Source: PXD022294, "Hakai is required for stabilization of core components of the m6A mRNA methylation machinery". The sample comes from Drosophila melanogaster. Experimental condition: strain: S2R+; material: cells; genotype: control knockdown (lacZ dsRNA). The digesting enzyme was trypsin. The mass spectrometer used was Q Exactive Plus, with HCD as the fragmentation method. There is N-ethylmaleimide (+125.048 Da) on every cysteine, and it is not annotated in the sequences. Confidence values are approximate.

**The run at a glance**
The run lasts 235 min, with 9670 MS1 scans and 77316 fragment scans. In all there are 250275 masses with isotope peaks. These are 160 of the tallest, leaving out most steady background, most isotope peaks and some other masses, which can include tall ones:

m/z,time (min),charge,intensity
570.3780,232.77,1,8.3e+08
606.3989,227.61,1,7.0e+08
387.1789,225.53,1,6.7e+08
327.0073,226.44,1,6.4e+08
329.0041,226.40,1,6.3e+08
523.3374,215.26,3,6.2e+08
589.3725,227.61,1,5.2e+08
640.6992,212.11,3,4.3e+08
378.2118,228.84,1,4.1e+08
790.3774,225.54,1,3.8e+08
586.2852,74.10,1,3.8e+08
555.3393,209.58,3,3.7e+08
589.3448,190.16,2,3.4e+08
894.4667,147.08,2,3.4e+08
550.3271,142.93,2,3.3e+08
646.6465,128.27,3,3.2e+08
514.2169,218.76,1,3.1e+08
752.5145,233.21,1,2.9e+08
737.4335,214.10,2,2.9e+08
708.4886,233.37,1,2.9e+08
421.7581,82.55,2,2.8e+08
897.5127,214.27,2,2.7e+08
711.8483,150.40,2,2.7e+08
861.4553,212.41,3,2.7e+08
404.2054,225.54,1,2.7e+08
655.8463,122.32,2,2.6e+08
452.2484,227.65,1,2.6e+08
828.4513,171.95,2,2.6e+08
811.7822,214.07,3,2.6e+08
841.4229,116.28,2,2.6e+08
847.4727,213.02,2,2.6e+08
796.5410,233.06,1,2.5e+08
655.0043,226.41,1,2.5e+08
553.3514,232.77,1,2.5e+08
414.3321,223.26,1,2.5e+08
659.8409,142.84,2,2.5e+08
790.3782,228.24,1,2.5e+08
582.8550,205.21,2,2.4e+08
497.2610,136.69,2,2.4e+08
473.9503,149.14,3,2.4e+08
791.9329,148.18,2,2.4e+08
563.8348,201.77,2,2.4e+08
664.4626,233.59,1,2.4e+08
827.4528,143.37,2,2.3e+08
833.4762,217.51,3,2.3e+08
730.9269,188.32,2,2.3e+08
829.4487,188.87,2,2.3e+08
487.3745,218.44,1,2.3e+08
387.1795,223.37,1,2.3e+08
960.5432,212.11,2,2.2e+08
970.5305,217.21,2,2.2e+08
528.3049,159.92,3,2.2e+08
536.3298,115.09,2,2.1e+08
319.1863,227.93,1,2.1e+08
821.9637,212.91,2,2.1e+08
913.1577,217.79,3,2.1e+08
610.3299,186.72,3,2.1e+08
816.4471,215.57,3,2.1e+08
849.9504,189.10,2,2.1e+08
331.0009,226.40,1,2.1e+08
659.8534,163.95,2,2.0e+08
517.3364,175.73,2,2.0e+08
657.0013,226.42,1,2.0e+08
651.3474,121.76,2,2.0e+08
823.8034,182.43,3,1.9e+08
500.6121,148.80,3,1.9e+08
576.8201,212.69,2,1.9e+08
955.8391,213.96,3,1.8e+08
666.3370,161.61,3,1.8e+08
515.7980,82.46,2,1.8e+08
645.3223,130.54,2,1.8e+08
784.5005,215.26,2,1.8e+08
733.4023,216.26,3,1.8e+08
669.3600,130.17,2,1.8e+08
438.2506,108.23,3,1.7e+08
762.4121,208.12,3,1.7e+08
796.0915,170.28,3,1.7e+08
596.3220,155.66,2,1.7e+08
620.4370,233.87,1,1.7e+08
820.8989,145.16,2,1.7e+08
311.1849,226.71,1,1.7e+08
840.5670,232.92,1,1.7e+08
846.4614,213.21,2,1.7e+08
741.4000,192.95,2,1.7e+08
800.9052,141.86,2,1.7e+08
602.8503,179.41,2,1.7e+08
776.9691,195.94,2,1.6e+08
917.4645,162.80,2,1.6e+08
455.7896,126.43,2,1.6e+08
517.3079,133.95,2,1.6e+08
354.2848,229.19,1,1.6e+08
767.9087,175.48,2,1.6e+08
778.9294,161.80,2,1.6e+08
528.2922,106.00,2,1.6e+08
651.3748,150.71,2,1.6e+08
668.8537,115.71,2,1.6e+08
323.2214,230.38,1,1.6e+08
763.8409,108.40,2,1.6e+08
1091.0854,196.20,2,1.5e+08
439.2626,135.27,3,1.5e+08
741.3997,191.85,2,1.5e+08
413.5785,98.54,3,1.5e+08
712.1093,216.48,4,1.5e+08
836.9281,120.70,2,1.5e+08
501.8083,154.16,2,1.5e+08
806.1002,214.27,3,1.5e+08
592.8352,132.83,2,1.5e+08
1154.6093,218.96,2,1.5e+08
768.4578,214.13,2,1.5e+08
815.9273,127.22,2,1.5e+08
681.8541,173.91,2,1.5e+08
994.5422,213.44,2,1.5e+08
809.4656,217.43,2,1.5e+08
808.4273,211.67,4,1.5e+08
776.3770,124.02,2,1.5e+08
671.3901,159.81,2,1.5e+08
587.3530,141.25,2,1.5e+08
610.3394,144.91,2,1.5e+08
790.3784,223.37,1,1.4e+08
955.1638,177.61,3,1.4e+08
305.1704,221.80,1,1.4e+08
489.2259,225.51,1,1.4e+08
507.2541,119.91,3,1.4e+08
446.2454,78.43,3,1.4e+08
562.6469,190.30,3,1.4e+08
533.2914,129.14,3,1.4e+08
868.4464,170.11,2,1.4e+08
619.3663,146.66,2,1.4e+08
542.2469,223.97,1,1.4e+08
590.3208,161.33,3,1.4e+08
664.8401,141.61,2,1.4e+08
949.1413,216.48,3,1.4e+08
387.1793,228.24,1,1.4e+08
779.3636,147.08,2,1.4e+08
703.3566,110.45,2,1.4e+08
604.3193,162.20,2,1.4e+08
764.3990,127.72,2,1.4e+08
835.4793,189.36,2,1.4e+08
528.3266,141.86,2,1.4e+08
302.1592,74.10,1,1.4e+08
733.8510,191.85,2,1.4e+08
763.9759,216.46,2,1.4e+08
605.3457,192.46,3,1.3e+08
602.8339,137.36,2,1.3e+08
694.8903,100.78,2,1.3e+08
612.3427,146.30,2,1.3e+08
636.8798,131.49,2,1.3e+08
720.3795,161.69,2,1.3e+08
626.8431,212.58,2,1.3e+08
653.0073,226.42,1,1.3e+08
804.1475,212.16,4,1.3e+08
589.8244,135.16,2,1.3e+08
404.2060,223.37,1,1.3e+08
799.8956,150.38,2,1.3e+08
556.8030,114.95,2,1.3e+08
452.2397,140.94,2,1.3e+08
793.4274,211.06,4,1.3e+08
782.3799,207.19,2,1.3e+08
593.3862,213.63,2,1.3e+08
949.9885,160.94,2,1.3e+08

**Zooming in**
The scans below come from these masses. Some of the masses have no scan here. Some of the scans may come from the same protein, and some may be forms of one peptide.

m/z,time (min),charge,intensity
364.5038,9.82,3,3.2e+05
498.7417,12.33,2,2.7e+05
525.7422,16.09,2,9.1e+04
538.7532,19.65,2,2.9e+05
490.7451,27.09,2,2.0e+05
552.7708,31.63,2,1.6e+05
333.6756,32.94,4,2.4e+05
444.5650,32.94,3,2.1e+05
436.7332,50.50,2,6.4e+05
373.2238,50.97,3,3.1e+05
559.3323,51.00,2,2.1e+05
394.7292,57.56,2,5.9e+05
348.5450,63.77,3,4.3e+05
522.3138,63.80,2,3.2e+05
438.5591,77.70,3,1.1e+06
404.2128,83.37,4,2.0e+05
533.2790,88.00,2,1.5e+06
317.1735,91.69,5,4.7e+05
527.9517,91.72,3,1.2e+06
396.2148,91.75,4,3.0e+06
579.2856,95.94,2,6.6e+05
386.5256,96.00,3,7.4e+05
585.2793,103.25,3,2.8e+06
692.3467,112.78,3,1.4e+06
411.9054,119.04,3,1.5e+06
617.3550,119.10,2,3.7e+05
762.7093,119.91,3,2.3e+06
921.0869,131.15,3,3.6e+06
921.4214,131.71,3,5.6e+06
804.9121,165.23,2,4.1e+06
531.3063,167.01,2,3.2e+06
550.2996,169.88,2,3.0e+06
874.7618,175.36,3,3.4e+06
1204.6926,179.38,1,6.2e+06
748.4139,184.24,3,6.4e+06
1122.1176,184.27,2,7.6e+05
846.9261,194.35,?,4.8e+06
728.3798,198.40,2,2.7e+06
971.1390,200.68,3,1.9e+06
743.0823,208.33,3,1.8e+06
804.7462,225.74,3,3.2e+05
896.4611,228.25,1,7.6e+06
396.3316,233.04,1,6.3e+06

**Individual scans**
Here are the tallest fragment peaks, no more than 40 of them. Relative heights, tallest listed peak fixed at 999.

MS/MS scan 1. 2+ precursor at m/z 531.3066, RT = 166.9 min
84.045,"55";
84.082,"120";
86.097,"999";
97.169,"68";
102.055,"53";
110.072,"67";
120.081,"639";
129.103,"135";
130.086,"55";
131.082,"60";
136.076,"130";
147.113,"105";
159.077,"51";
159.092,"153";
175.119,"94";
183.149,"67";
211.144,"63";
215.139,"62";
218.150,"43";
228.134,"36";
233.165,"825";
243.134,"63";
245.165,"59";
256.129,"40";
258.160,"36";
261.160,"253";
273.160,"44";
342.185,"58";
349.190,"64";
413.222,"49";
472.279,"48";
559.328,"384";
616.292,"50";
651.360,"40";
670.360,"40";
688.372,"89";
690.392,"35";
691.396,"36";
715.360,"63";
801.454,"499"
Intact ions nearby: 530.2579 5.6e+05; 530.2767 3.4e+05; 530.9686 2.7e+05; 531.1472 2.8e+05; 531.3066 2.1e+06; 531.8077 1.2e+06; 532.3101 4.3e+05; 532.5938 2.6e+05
Best hit: FILEPLMAK, 99%
Peak identities: E-H2O immonium (84.045) | K-NH3 immonium (84.082) | L/I immonium (86.097) | E immonium (102.055) | F immonium (120.081) | y1-H2O (129.103) | y1-NH3 (130.086) | y1 (147.113) | int. PL-CO (183.149) | int. PL (211.144) | int. LE-CO (215.139) | y2 (218.150) | a2 (233.165) | int. LE (243.134) | b2 (261.160) | int. PLM (342.185) | y3 (349.190) | int. PLMA (413.222) | y5 (559.328) | y6-H2O (670.360) | y6 (688.372) | y7 (801.454)

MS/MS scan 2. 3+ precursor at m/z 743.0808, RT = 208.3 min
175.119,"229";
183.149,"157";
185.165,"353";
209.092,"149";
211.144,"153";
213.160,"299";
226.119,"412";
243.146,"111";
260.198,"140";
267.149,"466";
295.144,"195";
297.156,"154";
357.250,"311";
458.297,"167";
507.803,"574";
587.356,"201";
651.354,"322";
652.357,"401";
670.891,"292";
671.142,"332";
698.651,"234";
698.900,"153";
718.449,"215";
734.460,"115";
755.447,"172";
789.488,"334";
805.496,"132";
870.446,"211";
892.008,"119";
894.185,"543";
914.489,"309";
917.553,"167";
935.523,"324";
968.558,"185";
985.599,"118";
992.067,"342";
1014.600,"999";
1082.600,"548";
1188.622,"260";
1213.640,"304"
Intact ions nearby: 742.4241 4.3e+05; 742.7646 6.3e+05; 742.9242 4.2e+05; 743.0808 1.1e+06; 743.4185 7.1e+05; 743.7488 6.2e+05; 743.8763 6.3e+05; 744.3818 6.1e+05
Best hit: IVTLGHIAYNMPQAFLTPIK, 99%
Peak identities: int. PI-CO (183.149) | a2 (185.165) | int. PI (211.144) | b2 (213.160) | int. PQ (226.119) | y2 (260.198) | int. PQA (297.156) | y3 (357.250) | y4 (458.297) | y9++ (507.803) | y6 (718.449) | b7 (734.460) | y7 (789.488) | b8 (805.496) | y8 (917.553) | b9 (968.558) | y9 (1014.600) | b10 (1082.600) | b11 (1213.640)

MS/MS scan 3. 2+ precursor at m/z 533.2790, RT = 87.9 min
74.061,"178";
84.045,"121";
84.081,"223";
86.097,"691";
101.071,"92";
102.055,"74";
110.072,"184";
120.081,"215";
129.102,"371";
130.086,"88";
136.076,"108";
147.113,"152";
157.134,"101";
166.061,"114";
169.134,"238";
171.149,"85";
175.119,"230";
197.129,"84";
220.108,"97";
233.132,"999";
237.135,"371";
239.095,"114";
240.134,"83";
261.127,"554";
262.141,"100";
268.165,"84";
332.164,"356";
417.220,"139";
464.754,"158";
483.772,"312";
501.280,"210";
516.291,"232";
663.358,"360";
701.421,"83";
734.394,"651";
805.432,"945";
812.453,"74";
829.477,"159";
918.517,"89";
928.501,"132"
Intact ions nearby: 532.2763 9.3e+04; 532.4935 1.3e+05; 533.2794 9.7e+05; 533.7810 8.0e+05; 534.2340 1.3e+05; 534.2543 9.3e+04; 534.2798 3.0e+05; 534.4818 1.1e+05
Best hit: M[Oxidation]LAAFVNQR, 99%
Peak identities: Q-NH3 immonium (84.045) | L/I immonium (86.097) | Q immonium (101.071) | F immonium (120.081) | y1 (175.119) | b2-CH4SO (197.129) | a2 (233.132) | b2 (261.127) | b3-CH4SO (268.165) | b3 (332.164) | y3 (417.220) | precursor-CH4SO++ (501.280) | y4 (516.291) | y5 (663.358) | y6 (734.394) | y7 (805.432) | y8 (918.517)

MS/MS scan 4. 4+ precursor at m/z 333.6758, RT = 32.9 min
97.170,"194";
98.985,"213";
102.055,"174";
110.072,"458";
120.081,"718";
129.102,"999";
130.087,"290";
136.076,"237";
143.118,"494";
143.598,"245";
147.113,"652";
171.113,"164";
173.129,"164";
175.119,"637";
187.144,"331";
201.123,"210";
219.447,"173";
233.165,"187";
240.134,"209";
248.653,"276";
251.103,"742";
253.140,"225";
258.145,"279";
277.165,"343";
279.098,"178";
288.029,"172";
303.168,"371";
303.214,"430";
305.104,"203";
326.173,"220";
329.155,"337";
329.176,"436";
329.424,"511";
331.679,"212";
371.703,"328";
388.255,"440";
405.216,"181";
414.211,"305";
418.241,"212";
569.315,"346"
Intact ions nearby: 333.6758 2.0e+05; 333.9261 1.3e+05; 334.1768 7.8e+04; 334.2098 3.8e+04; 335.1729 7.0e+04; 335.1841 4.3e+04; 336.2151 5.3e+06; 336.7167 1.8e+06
Best hit: HREFSLGSDKR, 99%
Peak identities: E immonium (102.055) | H immonium (110.072) | F immonium (120.081) | y2-NH3++ (143.598) | y1 (175.119) | int. SLG-H2O (240.134) | y4++ (253.140) | int. SLG (258.145) | y2 (303.214) | b5++ (329.155) | precursor-H2O++++ (329.176) | precursor-H2O++++ isotope (329.424) | int. FSLG (405.216) | b7++ (414.211) | y3 (418.241)

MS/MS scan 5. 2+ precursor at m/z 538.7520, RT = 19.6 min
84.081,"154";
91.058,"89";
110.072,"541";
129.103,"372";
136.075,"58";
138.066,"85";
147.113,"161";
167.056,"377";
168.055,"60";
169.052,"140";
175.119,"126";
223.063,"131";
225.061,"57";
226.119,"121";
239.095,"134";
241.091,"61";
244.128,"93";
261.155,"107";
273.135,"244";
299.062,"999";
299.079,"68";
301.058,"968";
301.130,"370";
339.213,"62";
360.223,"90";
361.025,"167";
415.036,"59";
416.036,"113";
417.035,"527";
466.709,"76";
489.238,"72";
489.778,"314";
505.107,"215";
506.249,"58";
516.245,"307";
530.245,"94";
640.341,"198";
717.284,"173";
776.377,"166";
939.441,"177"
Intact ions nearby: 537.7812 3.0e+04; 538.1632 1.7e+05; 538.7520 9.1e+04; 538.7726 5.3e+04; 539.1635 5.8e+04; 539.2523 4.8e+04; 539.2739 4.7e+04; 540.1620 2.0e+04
Best hit: HYAETDVNK, 99%
Peak identities: K-NH3 immonium (84.081) | H immonium (110.072) | y1-H2O (129.103) | Y immonium (136.075) | y1 (147.113) | y2-NH3 (244.128) | y2 (261.155) | a2 (273.135) | b2 (301.130) | y3 (360.223) | precursor-NH3++ (530.245) | b6 (717.284) | y7 (776.377) | y8 (939.441)

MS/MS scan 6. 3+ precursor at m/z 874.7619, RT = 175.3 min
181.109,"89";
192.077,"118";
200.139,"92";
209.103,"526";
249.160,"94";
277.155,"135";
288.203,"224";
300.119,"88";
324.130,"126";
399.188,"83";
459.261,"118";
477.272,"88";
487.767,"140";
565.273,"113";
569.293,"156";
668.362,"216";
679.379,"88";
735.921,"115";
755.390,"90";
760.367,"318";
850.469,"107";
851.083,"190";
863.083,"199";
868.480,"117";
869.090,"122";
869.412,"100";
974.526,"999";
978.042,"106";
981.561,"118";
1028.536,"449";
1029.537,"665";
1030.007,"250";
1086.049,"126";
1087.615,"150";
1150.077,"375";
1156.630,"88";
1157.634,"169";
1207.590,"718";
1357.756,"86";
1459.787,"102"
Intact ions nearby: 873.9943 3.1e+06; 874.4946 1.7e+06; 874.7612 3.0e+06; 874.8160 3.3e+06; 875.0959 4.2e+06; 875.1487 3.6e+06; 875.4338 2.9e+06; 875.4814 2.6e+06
Best hit: no peptide assigned
Several fragments fit a peptide of similar m/z: SPDVVAVPADKELTIIPTQATSTIR/3 at m/z 874.82, with y2 (288.203) | b3 (300.119) | b4 (399.188) | b6 (569.293) | b7 (668.362) | y9 (974.526) | y10 (1087.615)

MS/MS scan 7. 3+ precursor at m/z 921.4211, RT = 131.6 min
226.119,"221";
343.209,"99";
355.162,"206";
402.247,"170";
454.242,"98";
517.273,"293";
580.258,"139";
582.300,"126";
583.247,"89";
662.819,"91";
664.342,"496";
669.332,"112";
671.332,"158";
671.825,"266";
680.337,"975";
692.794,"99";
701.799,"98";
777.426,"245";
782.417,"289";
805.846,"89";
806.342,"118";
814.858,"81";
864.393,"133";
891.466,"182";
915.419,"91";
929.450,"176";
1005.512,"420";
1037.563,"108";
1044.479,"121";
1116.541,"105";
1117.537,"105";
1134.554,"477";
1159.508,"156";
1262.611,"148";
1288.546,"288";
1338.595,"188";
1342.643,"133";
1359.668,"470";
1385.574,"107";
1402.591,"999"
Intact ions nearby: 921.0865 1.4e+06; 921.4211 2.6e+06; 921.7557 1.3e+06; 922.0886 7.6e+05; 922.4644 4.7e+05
Best hit: RPAEQSIM[Oxidation]DDENPQENNLFDNIR with an M+1 precursor, 99%
Peak identities: int. PQ (226.119) | int. PQE (355.162) | y3 (402.247) | b4 (454.242) | y4 (517.273) | b10++ (580.258) | b5 (582.300) | int. PQENN (583.247) | y5 (664.342) | b6 (669.332) | y11-H2O++ (671.332) | y11-NH3++ (671.825) | y11++ (680.337) | b12-H2O++ (692.794) | b12++ (701.799) | y6 (777.426) | b7 (782.417) | b14-NH3++ (805.846) | b14-NH3++ isotope (806.342) | y7 (891.466) | precursor-NH3+++ (915.419) | b8 (929.450) | y8 (1005.512) | b9 (1044.479) | y9-H2O (1116.541) | y9-NH3 (1117.537) | y9 (1134.554) | b10 (1159.508) | y10 (1262.611) | b11 (1288.546) | b12-CH4SO (1338.595) | y11-NH3 (1342.643) | y11 (1359.668) | b12-NH3 (1385.574) | b12 (1402.591)

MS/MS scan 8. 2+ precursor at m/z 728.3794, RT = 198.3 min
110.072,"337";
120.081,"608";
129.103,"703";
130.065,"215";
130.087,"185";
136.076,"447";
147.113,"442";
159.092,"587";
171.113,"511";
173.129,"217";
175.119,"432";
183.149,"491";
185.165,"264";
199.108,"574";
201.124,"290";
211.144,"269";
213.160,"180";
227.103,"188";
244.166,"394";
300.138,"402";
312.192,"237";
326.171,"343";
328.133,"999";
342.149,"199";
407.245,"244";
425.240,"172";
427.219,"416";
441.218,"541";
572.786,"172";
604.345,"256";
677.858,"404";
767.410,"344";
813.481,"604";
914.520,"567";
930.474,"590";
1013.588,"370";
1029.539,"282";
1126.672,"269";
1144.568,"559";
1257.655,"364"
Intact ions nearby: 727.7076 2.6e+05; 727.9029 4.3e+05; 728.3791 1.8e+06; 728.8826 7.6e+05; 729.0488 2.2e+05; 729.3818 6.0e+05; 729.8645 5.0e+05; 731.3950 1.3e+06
Best hit: TPLDVYYASWLK, 99%
Peak identities: y1-H2O (129.103) | y1-NH3 (130.087) | Y immonium (136.076) | y1 (147.113) | W immonium (159.092) | a2 (171.113) | int. PL-CO (183.149) | b2 (199.108) | int. PL (211.144) | b3 (312.192) | int. PLD (326.171) | int. PLDV (425.240) | b4 (427.219) | y9++ (572.786) | y5 (604.345) | y11++ (677.858) | y6 (767.410) | y7 (930.474) | y8 (1029.539) | y9 (1144.568) | y10 (1257.655)

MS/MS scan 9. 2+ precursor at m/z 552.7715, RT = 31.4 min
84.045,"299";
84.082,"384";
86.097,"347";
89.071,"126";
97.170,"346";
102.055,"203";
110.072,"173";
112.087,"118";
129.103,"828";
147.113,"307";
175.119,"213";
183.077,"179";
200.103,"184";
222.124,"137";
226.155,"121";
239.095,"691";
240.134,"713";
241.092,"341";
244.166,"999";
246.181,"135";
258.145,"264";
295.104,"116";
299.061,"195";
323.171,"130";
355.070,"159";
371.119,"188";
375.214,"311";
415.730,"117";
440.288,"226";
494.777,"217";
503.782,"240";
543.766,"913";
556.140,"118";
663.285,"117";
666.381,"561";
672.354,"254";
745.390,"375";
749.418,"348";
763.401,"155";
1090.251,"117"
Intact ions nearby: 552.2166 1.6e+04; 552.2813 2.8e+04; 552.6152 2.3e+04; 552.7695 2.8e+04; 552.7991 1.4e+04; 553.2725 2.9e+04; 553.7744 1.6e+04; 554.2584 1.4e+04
Best hit: no peptide assigned

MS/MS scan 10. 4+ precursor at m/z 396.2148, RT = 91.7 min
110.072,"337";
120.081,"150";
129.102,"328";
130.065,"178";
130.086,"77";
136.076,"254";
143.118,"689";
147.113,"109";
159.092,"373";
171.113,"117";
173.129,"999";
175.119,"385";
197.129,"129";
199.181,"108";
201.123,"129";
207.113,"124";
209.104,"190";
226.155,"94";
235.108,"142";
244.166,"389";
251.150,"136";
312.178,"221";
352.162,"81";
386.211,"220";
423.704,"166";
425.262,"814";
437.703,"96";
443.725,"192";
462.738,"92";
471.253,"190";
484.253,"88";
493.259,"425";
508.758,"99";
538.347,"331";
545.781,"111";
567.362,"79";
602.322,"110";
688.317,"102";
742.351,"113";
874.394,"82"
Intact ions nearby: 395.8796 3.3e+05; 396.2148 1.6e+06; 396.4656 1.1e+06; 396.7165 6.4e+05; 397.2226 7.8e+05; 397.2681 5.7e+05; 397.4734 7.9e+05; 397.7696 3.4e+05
Best hit: AVAHLHDNWILHR, 99%
Peak identities: H immonium (110.072) | a2 (143.118) | W immonium (159.092) | b2 (171.113) | y1 (175.119) | int. AH (209.104) | int. HL (251.150) | y2 (312.178) | y3 (425.262) | y11+++ (471.253) | y4 (538.347) | y8++ (545.781) | y9++ (602.322)

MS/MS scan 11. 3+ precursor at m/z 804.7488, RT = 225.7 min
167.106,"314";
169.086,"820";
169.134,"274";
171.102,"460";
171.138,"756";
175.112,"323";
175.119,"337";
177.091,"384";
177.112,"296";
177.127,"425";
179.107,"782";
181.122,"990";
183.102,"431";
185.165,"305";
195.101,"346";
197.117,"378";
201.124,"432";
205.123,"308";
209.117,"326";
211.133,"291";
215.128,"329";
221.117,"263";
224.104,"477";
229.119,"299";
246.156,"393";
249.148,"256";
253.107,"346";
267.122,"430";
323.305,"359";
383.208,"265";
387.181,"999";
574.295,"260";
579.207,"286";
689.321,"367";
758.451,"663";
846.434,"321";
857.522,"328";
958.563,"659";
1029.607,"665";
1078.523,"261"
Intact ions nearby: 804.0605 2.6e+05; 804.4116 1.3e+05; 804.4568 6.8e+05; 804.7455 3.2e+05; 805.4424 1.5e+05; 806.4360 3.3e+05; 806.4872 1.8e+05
Best hit: unknown

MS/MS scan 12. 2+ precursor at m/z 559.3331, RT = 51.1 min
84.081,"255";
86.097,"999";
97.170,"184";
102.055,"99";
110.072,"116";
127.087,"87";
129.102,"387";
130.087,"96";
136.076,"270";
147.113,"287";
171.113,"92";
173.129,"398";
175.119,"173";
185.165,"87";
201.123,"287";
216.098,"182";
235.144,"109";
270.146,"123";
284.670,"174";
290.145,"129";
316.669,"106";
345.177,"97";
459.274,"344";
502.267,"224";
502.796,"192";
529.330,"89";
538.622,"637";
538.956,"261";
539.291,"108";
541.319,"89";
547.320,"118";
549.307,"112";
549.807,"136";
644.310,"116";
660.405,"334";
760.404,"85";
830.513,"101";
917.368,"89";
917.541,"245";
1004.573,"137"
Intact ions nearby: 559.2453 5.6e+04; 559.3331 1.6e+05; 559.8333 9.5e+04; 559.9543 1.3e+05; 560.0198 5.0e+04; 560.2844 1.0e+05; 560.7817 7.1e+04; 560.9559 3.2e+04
Best hit: LSSGIITGNKK, 99%
Peak identities: K-NH3 immonium (84.081) | L/I immonium (86.097) | y1-H2O (129.102) | y1-NH3 (130.087) | y1 (147.113) | int. GI (171.113) | a2 (173.129) | b2 (201.123) | b3-H2O (270.146) | b4 (345.177) | y9++ (459.274) | y10++ (502.796) | y5 (547.320) | y6 (660.405) | y8 (830.513) | y9 (917.541) | y10 (1004.573)

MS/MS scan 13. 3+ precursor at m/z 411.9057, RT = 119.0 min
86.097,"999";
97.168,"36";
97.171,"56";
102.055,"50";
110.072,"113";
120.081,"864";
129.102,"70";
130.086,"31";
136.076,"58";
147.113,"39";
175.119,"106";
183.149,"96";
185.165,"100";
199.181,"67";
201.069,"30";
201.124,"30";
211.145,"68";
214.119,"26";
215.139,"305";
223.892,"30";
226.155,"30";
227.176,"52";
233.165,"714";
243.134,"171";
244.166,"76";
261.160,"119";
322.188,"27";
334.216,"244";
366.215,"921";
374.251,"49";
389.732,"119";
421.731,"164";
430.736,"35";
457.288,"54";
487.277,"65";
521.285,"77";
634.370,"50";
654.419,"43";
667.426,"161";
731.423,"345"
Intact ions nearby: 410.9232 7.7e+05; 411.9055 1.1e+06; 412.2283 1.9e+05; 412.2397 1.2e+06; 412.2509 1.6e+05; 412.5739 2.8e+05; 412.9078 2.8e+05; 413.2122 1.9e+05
Relative to scan 1, this peptide measures about 172.10 Da heavier. The peaks in common include that scan's b2. Moved by the same mass: scan 1's y3 to 521.285 (y4 here), y5 to 731.423 (y6 here).
Best hit: FILEPLM[Oxidation]AKR, 99%
Peak identities: L/I immonium (86.097) | E immonium (102.055) | F immonium (120.081) | y1 (175.119) | int. PL-CO (183.149) | int. IL-CO (199.181) | int. PL (211.145) | int. LE-CO (215.139) | int. IL (227.176) | a2 (233.165) | int. LE (243.134) | b2 (261.160) | y6-CH4SO++ (334.216) | y6++ (366.215) | y7-H2O++ (421.731) | y7++ (430.736) | y4-CH4SO (457.288) | y8++ (487.277) | y4 (521.285) | y5 (634.370) | y6-CH4SO (667.426) | y6 (731.423)

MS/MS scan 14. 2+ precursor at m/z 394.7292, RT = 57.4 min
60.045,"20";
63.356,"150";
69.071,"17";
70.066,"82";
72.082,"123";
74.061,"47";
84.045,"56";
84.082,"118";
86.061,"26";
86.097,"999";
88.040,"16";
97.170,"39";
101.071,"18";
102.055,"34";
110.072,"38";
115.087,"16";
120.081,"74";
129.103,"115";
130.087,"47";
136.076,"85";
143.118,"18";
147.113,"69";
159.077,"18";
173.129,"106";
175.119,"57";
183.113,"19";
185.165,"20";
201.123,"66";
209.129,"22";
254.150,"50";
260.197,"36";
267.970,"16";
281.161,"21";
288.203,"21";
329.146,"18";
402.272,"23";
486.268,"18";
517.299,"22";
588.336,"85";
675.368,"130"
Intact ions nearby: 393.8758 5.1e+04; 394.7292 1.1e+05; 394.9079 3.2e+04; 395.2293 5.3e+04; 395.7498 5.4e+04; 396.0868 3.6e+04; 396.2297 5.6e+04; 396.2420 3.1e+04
Best hit: LSADAALK, 99%
Peak identities: S immonium (60.045) | K-NH3 immonium (84.082) | L/I immonium (86.097) | D immonium (88.040) | y1-H2O (129.103) | y1-NH3 (130.087) | y1 (147.113) | int. SA (159.077) | a2 (173.129) | b2-H2O (183.113) | b2 (201.123) | b3-H2O (254.150) | y2 (260.197) | int. ADAA (329.146) | y4 (402.272) | y5 (517.299) | y6 (588.336) | y7 (675.368)

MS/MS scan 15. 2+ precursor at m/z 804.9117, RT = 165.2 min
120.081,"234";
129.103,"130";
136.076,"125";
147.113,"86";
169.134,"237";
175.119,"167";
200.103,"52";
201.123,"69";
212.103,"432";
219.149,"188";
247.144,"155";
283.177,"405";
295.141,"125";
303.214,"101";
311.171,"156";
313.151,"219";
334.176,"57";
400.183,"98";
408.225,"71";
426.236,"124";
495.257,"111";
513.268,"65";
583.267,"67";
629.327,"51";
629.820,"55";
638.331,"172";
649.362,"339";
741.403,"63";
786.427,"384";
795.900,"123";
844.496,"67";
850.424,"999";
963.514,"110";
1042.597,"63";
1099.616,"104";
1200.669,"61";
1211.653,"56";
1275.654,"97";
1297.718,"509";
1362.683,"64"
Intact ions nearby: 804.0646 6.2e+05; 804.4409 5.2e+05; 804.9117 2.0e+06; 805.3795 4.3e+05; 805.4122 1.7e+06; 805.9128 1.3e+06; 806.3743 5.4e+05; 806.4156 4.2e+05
Best hit: FVSPNTLPGINFM[Oxidation]R, 90%
Peak identities: F immonium (120.081) | y1 (175.119) | a2 (219.149) | b2 (247.144) | int. PNT-H2O (295.141) | int. PNT (313.151) | b3 (334.176) | int. SPNT (400.183) | int. PNTL (426.236) | y4 (583.267) | y11-H2O++ (629.327) | y11-NH3++ (629.820) | y11++ (638.331) | y7-CH4SO (786.427) | y7 (850.424) | y8 (963.514) | y11-CH4SO (1211.653) | y11 (1275.654) | y12 (1362.683)
Apparently also in the isolation window: GGPVPTGPTPSLITWK/2 at m/z 804.44, with y1 (147.113) | b3 (212.103) | b4 (311.171) | b5 (408.225) | y7 (844.496) | y9 (1042.597) | y10 (1099.616) | y11 (1200.669) | y12 (1297.718)

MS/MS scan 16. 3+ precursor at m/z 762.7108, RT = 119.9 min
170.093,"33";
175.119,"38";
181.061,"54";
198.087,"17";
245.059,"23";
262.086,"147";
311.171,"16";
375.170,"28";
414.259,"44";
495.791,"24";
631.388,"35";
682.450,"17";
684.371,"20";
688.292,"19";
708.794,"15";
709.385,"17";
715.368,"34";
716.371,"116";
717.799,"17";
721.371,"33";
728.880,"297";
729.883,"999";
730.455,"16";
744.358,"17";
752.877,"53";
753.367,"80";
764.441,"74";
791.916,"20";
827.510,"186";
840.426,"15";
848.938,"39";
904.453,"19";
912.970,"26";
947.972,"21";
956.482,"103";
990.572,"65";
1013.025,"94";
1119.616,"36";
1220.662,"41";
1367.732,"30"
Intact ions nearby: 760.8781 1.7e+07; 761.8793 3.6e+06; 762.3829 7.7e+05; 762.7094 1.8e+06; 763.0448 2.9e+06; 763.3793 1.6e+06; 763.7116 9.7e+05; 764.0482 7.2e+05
Best hit: NM[Oxidation]LSQNSQFTEYPVSQLRK, 99%
Peak identities: b2-CH4SO (198.087) | b2-NH3 (245.059) | b2 (262.086) | b3-CH4SO (311.171) | b3 (375.170) | y7++ (414.259) | y8++ (495.791) | y5 (631.388) | y11++ (684.371) | y6 (730.455) | y13++ (791.916) | y7 (827.510) | y14-NH3++ (840.426) | y14++ (848.938) | y15-NH3++ (904.453) | y15++ (912.970) | y16-NH3++ (947.972) | y16++ (956.482) | y8 (990.572) | y17++ (1013.025) | y9 (1119.616) | y10 (1220.662) | y11 (1367.732)

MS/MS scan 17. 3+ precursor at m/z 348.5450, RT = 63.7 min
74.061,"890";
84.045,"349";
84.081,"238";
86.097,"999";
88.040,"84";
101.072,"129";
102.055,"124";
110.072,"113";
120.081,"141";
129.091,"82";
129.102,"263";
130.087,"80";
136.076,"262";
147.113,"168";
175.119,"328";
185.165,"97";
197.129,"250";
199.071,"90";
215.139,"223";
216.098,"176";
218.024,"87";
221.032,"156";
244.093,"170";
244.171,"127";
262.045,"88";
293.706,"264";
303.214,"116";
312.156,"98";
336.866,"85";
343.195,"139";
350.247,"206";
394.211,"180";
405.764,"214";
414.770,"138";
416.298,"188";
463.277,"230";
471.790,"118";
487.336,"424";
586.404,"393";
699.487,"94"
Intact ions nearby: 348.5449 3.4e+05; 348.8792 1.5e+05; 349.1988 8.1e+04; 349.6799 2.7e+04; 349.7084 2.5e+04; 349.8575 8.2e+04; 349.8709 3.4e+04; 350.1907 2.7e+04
Best hit: TNEIVALKR, 99%
Peak identities: a1 (74.061) | E-H2O immonium (84.045) | K-NH3 immonium (84.081) | L/I immonium (86.097) | E immonium (102.055) | y1 (175.119) | b2-NH3 (199.071) | b2 (216.098) | int. NE (244.093) | y4++ (244.171) | y5++ (293.706) | y2 (303.214) | y6++ (350.247) | y7-H2O++ (405.764) | y7++ (414.770) | y3 (416.298) | y8-NH3++ (463.277) | y8++ (471.790) | y4 (487.336) | y5 (586.404) | y6 (699.487)

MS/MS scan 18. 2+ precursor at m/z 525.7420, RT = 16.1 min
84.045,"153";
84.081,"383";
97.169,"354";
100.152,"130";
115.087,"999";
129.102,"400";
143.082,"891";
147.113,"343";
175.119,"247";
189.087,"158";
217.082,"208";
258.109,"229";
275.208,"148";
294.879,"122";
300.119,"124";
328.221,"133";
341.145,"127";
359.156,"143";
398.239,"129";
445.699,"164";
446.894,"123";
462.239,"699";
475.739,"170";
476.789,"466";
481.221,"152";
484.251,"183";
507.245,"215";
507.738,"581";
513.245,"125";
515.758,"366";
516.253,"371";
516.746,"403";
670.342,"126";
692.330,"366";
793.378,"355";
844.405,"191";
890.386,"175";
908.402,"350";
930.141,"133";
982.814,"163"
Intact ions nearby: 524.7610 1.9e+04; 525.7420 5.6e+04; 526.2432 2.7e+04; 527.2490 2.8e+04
Best hit: AADTTEPM[Oxidation]AK, 99%
Peak identities: E-H2O immonium (84.045) | K-NH3 immonium (84.081) | a2 (115.087) | y1-H2O (129.102) | b2 (143.082) | y1 (147.113) | int. DT-CO (189.087) | int. DT (217.082) | b3 (258.109) | b4-H2O (341.145) | b4 (359.156) | y4-CH4SO (398.239) | y8-H2O++ (445.699) | y4 (462.239) | y9-H2O++ (481.221) | y6 (692.330) | y7 (793.378) | y8-CH4SO (844.405) | y8-H2O (890.386) | y8 (908.402)

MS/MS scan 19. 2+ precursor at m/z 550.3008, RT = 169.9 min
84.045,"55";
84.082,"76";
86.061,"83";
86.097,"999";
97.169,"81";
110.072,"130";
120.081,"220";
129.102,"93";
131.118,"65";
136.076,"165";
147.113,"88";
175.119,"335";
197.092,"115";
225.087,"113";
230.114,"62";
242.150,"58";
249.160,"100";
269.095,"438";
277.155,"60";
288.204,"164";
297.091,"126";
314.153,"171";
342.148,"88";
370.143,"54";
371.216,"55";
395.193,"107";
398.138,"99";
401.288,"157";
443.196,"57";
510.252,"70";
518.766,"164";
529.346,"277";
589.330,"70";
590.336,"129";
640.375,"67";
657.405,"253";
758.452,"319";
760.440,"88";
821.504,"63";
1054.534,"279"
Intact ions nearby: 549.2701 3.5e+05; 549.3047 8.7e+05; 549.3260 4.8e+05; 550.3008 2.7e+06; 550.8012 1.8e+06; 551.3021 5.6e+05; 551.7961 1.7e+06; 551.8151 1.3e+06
Best hit: CLTQQLLR, 99%
Peak identities: Q-NH3 immonium (84.045) | L/I immonium (86.097) | y1 (175.119) | int. TQ (230.114) | int. QL (242.150) | y2 (288.204) | a2 (314.153) | b2 (342.148) | y6-NH3++ (371.216) | y3 (401.288) | b3 (443.196) | y4 (529.346) | y5-NH3 (640.375) | y5 (657.405) | y6 (758.452)

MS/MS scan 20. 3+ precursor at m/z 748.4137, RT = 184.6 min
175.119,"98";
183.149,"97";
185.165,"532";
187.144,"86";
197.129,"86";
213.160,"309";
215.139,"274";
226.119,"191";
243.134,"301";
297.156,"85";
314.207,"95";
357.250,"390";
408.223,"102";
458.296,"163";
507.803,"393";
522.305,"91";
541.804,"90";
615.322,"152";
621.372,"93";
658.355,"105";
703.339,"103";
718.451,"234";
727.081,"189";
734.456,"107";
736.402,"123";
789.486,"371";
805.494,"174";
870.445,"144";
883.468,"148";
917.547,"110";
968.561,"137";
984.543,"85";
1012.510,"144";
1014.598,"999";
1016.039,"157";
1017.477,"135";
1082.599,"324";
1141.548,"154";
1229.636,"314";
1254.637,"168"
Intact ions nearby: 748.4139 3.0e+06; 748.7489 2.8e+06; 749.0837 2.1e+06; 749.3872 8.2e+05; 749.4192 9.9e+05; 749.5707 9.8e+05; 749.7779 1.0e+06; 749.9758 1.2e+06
Relative to scan 2, the neutral mass is about 16.00 Da heavier. Recurring here: that scan's b10, y3, y4, y6, y7, y8, y9 and y9++. Moved by the same mass: that scan's b11 to 1229.636.
Best hit: IVTLGHIAYNM[Oxidation]PQAFLTPIK, 99%
Peak identities: a2 (185.165) | int. TL-CO (187.144) | int. TL-H2O (197.129) | b2 (213.160) | int. TL (215.139) | int. PQ (226.119) | int. PQA (297.156) | b3 (314.207) | y3 (357.250) | y4 (458.296) | y9++ (507.803) | b10++ (541.804) | b11++ (615.322) | b6 (621.372) | int. PQAFLT (658.355) | y6 (718.451) | precursor-CH4SO+++ (727.081) | b7 (734.456) | y7 (789.486) | b8 (805.494) | y8 (917.547) | b9 (968.561) | y9 (1014.598) | y18++ (1016.039) | b10 (1082.599) | b11 (1229.636)

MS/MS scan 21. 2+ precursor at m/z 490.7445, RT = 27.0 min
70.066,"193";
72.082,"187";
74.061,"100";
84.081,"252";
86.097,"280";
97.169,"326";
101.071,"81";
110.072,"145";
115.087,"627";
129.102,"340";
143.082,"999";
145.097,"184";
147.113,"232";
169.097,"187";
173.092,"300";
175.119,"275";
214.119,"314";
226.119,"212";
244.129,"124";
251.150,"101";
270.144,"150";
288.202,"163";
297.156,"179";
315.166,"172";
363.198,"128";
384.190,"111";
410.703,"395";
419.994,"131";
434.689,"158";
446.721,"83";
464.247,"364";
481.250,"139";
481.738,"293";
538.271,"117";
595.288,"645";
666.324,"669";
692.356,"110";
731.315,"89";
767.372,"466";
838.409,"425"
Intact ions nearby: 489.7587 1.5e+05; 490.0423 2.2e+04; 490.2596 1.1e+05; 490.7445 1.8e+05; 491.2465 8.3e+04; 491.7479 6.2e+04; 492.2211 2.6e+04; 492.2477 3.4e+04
Best hit: AAATAMTTSR, 99%
Peak identities: T immonium (74.061) | a2 (115.087) | b2 (143.082) | int. AT-CO (145.097) | int. AT (173.092) | y1 (175.119) | b3 (214.119) | int. AAT-H2O (226.119) | int. AAT (244.129) | b4-H2O (297.156) | b4 (315.166) | y3 (363.198) | y7++ (384.190) | y8-H2O++ (410.703) | y4 (464.247) | precursor-H2O++ (481.738) | y5 (595.288) | y6 (666.324) | y7 (767.372) | y8 (838.409)

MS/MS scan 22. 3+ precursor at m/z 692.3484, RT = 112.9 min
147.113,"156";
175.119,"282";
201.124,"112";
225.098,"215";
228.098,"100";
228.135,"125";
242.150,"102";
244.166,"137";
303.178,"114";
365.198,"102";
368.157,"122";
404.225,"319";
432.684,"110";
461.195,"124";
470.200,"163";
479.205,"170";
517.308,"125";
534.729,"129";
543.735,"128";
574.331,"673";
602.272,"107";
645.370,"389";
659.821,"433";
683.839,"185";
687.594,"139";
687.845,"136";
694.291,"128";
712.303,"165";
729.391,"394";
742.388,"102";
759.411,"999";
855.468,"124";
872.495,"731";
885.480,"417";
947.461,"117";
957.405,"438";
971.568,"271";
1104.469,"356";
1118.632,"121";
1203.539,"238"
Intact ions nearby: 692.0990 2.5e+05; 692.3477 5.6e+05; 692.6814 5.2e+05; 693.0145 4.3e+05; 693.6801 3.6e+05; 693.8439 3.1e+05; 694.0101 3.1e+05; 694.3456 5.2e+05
Best hit: SHGAGGSSASTGFVLNAGITQR, 99%
Peak identities: y1 (175.119) | b2 (225.098) | int. LN (228.135) | int. AGI (242.150) | y2 (303.178) | y3 (404.225) | b12-H2O++ (470.200) | b12++ (479.205) | y4 (517.308) | b13-H2O++ (543.735) | y5 (574.331) | b14++ (602.272) | y6 (645.370) | b9-H2O (694.291) | b9 (712.303) | y7-NH3 (742.388) | y7 (759.411) | y8-NH3 (855.468) | y8 (872.495) | b12 (957.405) | y9 (971.568) | b13 (1104.469) | y10 (1118.632) | b14 (1203.539)

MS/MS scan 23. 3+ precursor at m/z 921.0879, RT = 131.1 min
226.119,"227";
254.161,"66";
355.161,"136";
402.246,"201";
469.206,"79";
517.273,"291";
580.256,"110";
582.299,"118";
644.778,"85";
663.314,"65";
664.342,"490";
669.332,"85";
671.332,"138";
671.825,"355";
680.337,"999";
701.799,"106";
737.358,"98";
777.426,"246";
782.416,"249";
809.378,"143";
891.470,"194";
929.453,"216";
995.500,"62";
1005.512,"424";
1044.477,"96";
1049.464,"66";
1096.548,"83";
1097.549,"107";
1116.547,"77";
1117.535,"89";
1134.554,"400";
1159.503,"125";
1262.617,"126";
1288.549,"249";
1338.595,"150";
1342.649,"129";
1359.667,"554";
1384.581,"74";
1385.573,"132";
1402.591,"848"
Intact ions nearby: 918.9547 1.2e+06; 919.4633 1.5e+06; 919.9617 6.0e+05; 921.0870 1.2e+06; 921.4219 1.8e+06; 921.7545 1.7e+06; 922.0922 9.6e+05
Best hit: RPAEQSIM[Oxidation]DDENPQENNLFDNIR, 99%
Peak identities: int. PQ (226.119) | b2 (254.161) | int. PQE (355.161) | y3 (402.246) | int. ENPQ (469.206) | y4 (517.273) | b10++ (580.256) | b5 (582.299) | b11++ (644.778) | y5 (664.342) | b6 (669.332) | y11-H2O++ (671.332) | y11-NH3++ (671.825) | y11++ (680.337) | b12++ (701.799) | y12++ (737.358) | y6 (777.426) | b7 (782.416) | y7 (891.470) | b8 (929.453) | y8 (1005.512) | b9 (1044.477) | b18++ (1049.464) | y9-H2O (1116.547) | y9-NH3 (1117.535) | y9 (1134.554) | b10 (1159.503) | y10 (1262.617) | b11 (1288.549) | b12-CH4SO (1338.595) | y11-NH3 (1342.649) | y11 (1359.667) | b12-H2O (1384.581) | b12-NH3 (1385.573) | b12 (1402.591)

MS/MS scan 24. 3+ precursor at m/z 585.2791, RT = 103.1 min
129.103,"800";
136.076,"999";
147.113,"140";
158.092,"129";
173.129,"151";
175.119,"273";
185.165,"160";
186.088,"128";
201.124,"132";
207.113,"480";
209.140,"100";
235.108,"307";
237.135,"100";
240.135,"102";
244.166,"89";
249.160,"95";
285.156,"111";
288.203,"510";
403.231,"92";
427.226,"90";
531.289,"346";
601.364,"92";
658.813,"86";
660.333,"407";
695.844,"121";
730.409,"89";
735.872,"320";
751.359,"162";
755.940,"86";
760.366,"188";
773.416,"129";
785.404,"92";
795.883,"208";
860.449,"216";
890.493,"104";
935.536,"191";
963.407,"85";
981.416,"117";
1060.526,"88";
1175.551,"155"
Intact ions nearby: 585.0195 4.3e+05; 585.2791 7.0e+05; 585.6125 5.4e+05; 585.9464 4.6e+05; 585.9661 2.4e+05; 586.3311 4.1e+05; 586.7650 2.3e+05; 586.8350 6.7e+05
Best hit: YAESKDAESLEQDLR, 99%
Peak identities: Y immonium (136.076) | y1-NH3 (158.092) | int. SL-CO (173.129) | y1 (175.119) | int. SL (201.124) | a2 (207.113) | b2 (235.108) | y2 (288.203) | y3 (403.231) | y4 (531.289) | y5 (660.333) | y12++ (695.844) | y13-H2O++ (751.359) | y13++ (760.366) | y6 (773.416) | y14++ (795.883) | y7 (860.449) | b9-H2O (963.407) | b9 (981.416) | y9 (1060.526) | y10 (1175.551)

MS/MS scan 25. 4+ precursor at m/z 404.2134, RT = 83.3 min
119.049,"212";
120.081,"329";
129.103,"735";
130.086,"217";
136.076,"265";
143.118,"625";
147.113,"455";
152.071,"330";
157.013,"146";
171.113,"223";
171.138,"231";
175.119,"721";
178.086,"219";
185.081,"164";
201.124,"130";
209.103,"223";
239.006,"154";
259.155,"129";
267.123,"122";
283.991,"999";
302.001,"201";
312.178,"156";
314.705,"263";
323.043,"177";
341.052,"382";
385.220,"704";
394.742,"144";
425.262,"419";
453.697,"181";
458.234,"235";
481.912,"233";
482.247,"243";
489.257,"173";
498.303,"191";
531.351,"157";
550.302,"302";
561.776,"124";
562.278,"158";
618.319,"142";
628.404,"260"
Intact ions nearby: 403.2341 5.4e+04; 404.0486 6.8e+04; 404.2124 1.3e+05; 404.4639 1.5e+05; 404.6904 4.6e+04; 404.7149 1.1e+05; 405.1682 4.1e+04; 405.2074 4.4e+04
Relative to scan 10, the neutral mass is about 31.99 Da heavier. Shared peaks include scan 10's b2, y1, y2 and y3. Moved by the same mass, divided by the ion's charge: scan 10's y8++ to 561.776, y9++ to 618.319, y11+++ to 481.912.
Best hit: AVAHLHDNW[Dioxidation]ILHR, 80%
Peak identities: a2 (143.118) | b2 (171.113) | y1 (175.119) | y2 (312.178) | y3 (425.262) | y10+++ (458.234) | y11+++ (481.912) | y11+++ isotope (482.247) | y8++ (561.776) | y8++ isotope (562.278) | y9++ (618.319)

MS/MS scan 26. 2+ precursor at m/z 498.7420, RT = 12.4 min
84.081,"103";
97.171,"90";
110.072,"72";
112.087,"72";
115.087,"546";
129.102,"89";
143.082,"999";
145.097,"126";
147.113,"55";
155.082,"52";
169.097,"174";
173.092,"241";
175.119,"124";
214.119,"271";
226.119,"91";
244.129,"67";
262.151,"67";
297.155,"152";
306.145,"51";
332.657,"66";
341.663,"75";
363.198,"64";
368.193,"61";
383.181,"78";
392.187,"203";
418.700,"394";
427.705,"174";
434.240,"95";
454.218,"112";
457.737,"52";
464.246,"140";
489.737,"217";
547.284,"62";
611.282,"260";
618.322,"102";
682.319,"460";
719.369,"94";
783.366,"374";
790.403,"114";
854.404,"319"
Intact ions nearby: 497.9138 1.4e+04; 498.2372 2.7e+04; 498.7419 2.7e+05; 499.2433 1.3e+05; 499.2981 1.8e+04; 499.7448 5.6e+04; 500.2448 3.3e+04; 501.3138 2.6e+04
Against scan 21, the neutral mass is about 16.00 Da heavier. The peaks in common include that scan's b2, b3, y1, y3 and y4. Moved by the same mass, divided by the ion's charge: that scan's y5 to 611.282, y6 to 682.319, y7 to 783.366, y7++ to 392.187, y8 to 854.404.
Best hit: AAATAM[Oxidation]TTSR, 99%
Peak identities: R-NH3 immonium (112.087) | a2 (115.087) | b2 (143.082) | int. AT-CO (145.097) | int. AT-H2O (155.082) | int. AT (173.092) | y1 (175.119) | b3 (214.119) | int. AAT-H2O (226.119) | int. AAT (244.129) | y2 (262.151) | b4-H2O (297.155) | y5++ (306.145) | y6-H2O++ (332.657) | y6++ (341.663) | y3 (363.198) | b5-H2O (368.193) | y7-H2O++ (383.181) | y7++ (392.187) | y8-H2O++ (418.700) | y8++ (427.705) | y9-H2O++ (454.218) | y4 (464.246) | precursor-H2O++ (489.737) | y5-CH4SO (547.284) | y5 (611.282) | y6-CH4SO (618.322) | y6 (682.319) | y7-CH4SO (719.369) | y7 (783.366) | y8-CH4SO (790.403) | y8 (854.404)

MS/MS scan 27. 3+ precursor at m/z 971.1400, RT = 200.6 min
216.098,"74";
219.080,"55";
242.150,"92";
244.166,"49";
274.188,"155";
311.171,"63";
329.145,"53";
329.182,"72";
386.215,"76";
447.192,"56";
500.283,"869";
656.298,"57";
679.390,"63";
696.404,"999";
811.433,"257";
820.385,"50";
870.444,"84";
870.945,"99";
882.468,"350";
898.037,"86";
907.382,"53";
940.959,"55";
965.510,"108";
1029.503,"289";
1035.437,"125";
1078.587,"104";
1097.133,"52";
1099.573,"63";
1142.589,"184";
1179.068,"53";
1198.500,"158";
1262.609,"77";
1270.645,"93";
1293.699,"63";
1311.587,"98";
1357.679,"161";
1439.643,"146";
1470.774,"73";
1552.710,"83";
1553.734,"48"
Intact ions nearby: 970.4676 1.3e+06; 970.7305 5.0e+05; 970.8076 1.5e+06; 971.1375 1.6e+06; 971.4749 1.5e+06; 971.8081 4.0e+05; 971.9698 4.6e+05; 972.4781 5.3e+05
Best hit: GVGDQYSAEQYLQLSQLM[Oxidation]ADPVPEVR with an M+2 precursor, 99%
Peak identities: int. SQ (216.098) | int. M[Oxidation]A (219.080) | int. LQ (242.150) | y2 (274.188) | int. QLS-H2O (311.171) | b4 (329.145) | int. QLS (329.182) | int. LM[Oxidation]AD (447.192) | y4 (500.283) | y6 (696.404) | y7 (811.433) | y8 (882.468) | b9 (907.382) | y9-CH4SO (965.510) | y9 (1029.503) | b10 (1035.437) | y10-CH4SO (1078.587) | y10 (1142.589) | b11 (1198.500) | y11 (1270.645) | b12 (1311.587) | y12 (1357.679) | b13 (1439.643) | y13 (1470.774)

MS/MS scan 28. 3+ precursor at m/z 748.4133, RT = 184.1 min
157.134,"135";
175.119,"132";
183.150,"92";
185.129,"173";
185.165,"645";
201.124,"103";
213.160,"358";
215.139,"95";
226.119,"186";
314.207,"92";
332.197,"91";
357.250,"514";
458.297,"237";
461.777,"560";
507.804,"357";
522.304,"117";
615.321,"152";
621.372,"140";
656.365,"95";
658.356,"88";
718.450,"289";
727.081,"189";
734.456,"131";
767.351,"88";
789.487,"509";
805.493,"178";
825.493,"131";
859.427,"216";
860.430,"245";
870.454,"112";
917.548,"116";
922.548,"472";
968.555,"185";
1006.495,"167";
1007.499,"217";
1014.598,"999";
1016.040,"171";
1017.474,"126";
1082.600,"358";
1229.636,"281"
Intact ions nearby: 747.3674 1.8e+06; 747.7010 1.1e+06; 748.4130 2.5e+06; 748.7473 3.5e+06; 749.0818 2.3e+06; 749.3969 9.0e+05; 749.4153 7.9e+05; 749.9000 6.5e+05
Same precursor as scan 20 and at about the same time. The peaks in common include scan 20's y3, y4, y6, y7, y8, y9, y9++ and y18++.
Best hit: IVTLGHIAYNM[Oxidation]PQAFLTPIK, 99%
Peak identities: int. IA-CO (157.134) | int. IA (185.129) | a2 (185.165) | int. VT (201.124) | b2 (213.160) | int. TL (215.139) | int. PQ (226.119) | b3 (314.207) | int. AFL (332.197) | y3 (357.250) | y4 (458.297) | y9++ (507.804) | b11++ (615.321) | b6 (621.372) | int. PQAFLT (658.356) | y6 (718.450) | precursor-CH4SO+++ (727.081) | b7 (734.456) | y7 (789.487) | b8 (805.493) | y8 (917.548) | b9 (968.555) | y9 (1014.598) | y18++ (1016.040) | b10 (1082.600) | b11 (1229.636)

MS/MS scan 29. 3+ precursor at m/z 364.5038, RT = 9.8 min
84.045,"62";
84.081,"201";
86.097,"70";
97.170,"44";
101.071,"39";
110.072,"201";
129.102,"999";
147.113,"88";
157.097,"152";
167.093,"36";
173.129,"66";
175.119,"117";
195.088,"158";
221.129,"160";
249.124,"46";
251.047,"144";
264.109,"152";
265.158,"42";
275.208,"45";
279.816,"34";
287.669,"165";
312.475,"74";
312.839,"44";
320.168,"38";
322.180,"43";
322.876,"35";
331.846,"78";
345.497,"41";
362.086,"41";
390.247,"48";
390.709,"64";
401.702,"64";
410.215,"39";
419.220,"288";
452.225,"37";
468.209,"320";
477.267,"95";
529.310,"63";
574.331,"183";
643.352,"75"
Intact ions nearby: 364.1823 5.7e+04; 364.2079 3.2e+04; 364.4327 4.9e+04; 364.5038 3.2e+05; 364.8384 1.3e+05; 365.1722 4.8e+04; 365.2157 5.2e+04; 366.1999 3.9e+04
Best hit: no peptide assigned

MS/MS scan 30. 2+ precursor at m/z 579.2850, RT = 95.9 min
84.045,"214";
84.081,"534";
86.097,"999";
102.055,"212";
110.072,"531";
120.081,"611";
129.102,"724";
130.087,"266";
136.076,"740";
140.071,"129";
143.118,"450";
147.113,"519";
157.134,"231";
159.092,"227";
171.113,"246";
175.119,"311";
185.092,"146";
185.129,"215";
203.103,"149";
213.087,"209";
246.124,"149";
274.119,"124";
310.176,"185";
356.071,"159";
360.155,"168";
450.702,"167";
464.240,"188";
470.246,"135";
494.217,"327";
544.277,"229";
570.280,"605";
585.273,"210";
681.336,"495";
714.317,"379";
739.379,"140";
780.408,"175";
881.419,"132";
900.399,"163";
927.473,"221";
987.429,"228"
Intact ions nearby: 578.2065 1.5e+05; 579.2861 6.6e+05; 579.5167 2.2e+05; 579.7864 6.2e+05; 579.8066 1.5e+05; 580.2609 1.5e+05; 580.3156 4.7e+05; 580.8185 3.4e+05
Best hit: ETFVHSFYK, 99%
Peak identities: E-H2O immonium (84.045) | K-NH3 immonium (84.081) | a1 (102.055) | H immonium (110.072) | F immonium (120.081) | y1-H2O (129.102) | y1-NH3 (130.087) | Y immonium (136.076) | y1 (147.113) | a2 (203.103) | b2-H2O (213.087) | y2 (310.176) | b3-H2O (360.155) | y7++ (464.240) | y4 (544.277) | precursor-H2O++ (570.280) | y5 (681.336) | y6 (780.408) | y7 (927.473)

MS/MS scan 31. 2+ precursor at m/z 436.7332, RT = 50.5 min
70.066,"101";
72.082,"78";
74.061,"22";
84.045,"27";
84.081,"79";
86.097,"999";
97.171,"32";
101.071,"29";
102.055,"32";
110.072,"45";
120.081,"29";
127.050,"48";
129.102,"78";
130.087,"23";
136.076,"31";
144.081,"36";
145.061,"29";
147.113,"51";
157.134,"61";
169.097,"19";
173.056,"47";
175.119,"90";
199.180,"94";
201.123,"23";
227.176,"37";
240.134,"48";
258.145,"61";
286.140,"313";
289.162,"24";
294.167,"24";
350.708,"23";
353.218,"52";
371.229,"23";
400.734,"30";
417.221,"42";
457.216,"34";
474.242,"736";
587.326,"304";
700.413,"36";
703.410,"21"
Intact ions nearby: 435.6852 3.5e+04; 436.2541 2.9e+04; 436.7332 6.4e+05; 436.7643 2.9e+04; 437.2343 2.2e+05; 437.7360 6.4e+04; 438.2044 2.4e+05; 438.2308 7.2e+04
Best hit: GDLLGQNR, 99%
Peak identities: Q-NH3 immonium (84.045) | L/I immonium (86.097) | Q immonium (101.071) | a2 (145.061) | b2 (173.056) | y1 (175.119) | int. LL-CO (199.180) | int. LL (227.176) | a3 (258.145) | b3 (286.140) | y2 (289.162) | y5++ (294.167) | y6++ (350.708) | y3 (417.221) | y4-NH3 (457.216) | y4 (474.242) | y5 (587.326) | y6 (700.413)

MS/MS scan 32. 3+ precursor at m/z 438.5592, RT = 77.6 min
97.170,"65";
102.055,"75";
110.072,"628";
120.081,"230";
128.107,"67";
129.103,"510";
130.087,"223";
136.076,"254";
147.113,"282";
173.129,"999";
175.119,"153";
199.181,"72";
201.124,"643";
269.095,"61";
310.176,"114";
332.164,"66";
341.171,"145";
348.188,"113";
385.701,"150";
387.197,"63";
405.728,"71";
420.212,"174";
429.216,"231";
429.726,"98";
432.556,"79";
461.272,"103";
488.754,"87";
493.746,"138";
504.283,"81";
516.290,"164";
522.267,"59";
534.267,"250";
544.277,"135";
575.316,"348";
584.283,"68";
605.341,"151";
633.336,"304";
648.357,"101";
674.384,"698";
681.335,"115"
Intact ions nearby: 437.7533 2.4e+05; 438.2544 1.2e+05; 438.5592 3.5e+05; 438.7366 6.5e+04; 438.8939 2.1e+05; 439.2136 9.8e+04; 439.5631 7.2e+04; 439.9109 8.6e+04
Compared with scan 30, the neutral mass is about 156.10 Da heavier. The peaks in common include scan 30's y1, y2, y4 and y5.
Best hit: RETFVHSFYK, 99%
Peak identities: E immonium (102.055) | H immonium (110.072) | F immonium (120.081) | y1-H2O (129.103) | y1-NH3 (130.087) | Y immonium (136.076) | y1 (147.113) | y2 (310.176) | y5-H2O++ (332.164) | y5++ (341.171) | b6++ (385.701) | b3 (387.197) | b7-H2O++ (420.212) | b7++ (429.216) | precursor-H2O+++ (432.556) | b8-H2O++ (493.746) | b4 (534.267) | y4 (544.277) | b9++ (584.283) | a5 (605.341) | b5 (633.336) | y5 (681.335)

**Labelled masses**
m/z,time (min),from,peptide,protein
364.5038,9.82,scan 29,unknown,-
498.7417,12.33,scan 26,AAATAM[Oxidation]TTSR,pds5
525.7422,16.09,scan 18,AADTTEPM[Oxidation]AK,pds5
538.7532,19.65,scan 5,HYAETDVNK,pds5
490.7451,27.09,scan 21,AAATAMTTSR,pds5
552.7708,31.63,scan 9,unknown,-
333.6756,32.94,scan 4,HREFSLGSDKR,pds5
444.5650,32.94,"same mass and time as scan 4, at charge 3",HREFSLGSDKR,pds5
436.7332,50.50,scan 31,GDLLGQNR,pds5
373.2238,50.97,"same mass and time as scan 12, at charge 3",LSSGIITGNKK,Pitslre
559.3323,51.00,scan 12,LSSGIITGNKK,Pitslre
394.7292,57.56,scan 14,LSADAALK,Pitslre
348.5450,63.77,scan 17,TNEIVALKR,Pitslre
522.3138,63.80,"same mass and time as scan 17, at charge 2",TNEIVALKR,Pitslre
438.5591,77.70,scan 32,RETFVHSFYK,pds5
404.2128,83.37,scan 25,AVAHLHDNW[Dioxidation]ILHR (uncertain),"Pitslre, if the peptide is right"
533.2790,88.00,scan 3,M[Oxidation]LAAFVNQR,pds5
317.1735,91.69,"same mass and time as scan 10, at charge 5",AVAHLHDNWILHR,Pitslre
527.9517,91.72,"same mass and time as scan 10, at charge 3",AVAHLHDNWILHR,Pitslre
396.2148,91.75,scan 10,AVAHLHDNWILHR,Pitslre
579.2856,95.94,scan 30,ETFVHSFYK,pds5
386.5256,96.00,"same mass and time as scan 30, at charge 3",ETFVHSFYK,pds5
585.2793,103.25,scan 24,YAESKDAESLEQDLR,Pitslre
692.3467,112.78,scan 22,SHGAGGSSASTGFVLNAGITQR,Pitslre
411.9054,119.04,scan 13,FILEPLM[Oxidation]AKR,pds5
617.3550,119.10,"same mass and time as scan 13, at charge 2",FILEPLM[Oxidation]AKR,pds5
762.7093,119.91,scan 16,NM[Oxidation]LSQNSQFTEYPVSQLRK,Pitslre
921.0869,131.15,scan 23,RPAEQSIM[Oxidation]DDENPQENNLFDNIR,pds5
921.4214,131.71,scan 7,RPAEQSIM[Oxidation]DDENPQENNLFDNIR with an M+1 precursor,pds5
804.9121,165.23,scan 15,FVSPNTLPGINFM[Oxidation]R,Noc2
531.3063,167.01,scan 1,FILEPLMAK,pds5
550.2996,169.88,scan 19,CLTQQLLR,Pitslre
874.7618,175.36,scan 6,unknown,-
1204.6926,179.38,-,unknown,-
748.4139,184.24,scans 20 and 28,IVTLGHIAYNM[Oxidation]PQAFLTPIK,pds5
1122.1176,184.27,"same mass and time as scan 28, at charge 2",IVTLGHIAYNM[Oxidation]PQAFLTPIK,pds5
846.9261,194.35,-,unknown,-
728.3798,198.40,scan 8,TPLDVYYASWLK,Noc2
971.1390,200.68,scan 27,GVGDQYSAEQYLQLSQLM[Oxidation]ADPVPEVR with an M+2 precursor,pds5
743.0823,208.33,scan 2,IVTLGHIAYNMPQAFLTPIK,pds5
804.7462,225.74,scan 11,unknown,-
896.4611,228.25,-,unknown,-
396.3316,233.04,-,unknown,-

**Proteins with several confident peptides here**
- Scans 1, 2, 3, 4, 5, 7, 13, 18, 20, 21, 23, 26, 27, 28, 30, 31 and 32: 13 peptides of Precocious dissociation of sisters 5, isoform A (pds5, A1Z8S6). These scans cover residues 783-802, 872-888, 913-938, 983-991, 1052-1070, 1078-1088, 1159-1168 and 1175-1207 of its 1218 residues.
- Scans 8 and 15: 2 peptides of Nucleolar complex protein 2 (Noc2, Q9VIF0). These scans cover residues 363-376 and 632-643 of its 766 residues.
- Scans 10, 12, 14, 16, 17, 19, 22 and 24: 8 peptides of Serine/threonine-protein kinase PITSLRE (Pitslre, Q9VPC0). These scans cover residues 185-199, 580-588, 664-684, 796-814, 840-847 and 908-940 of its 952 residues. Scan 25 may belong here too.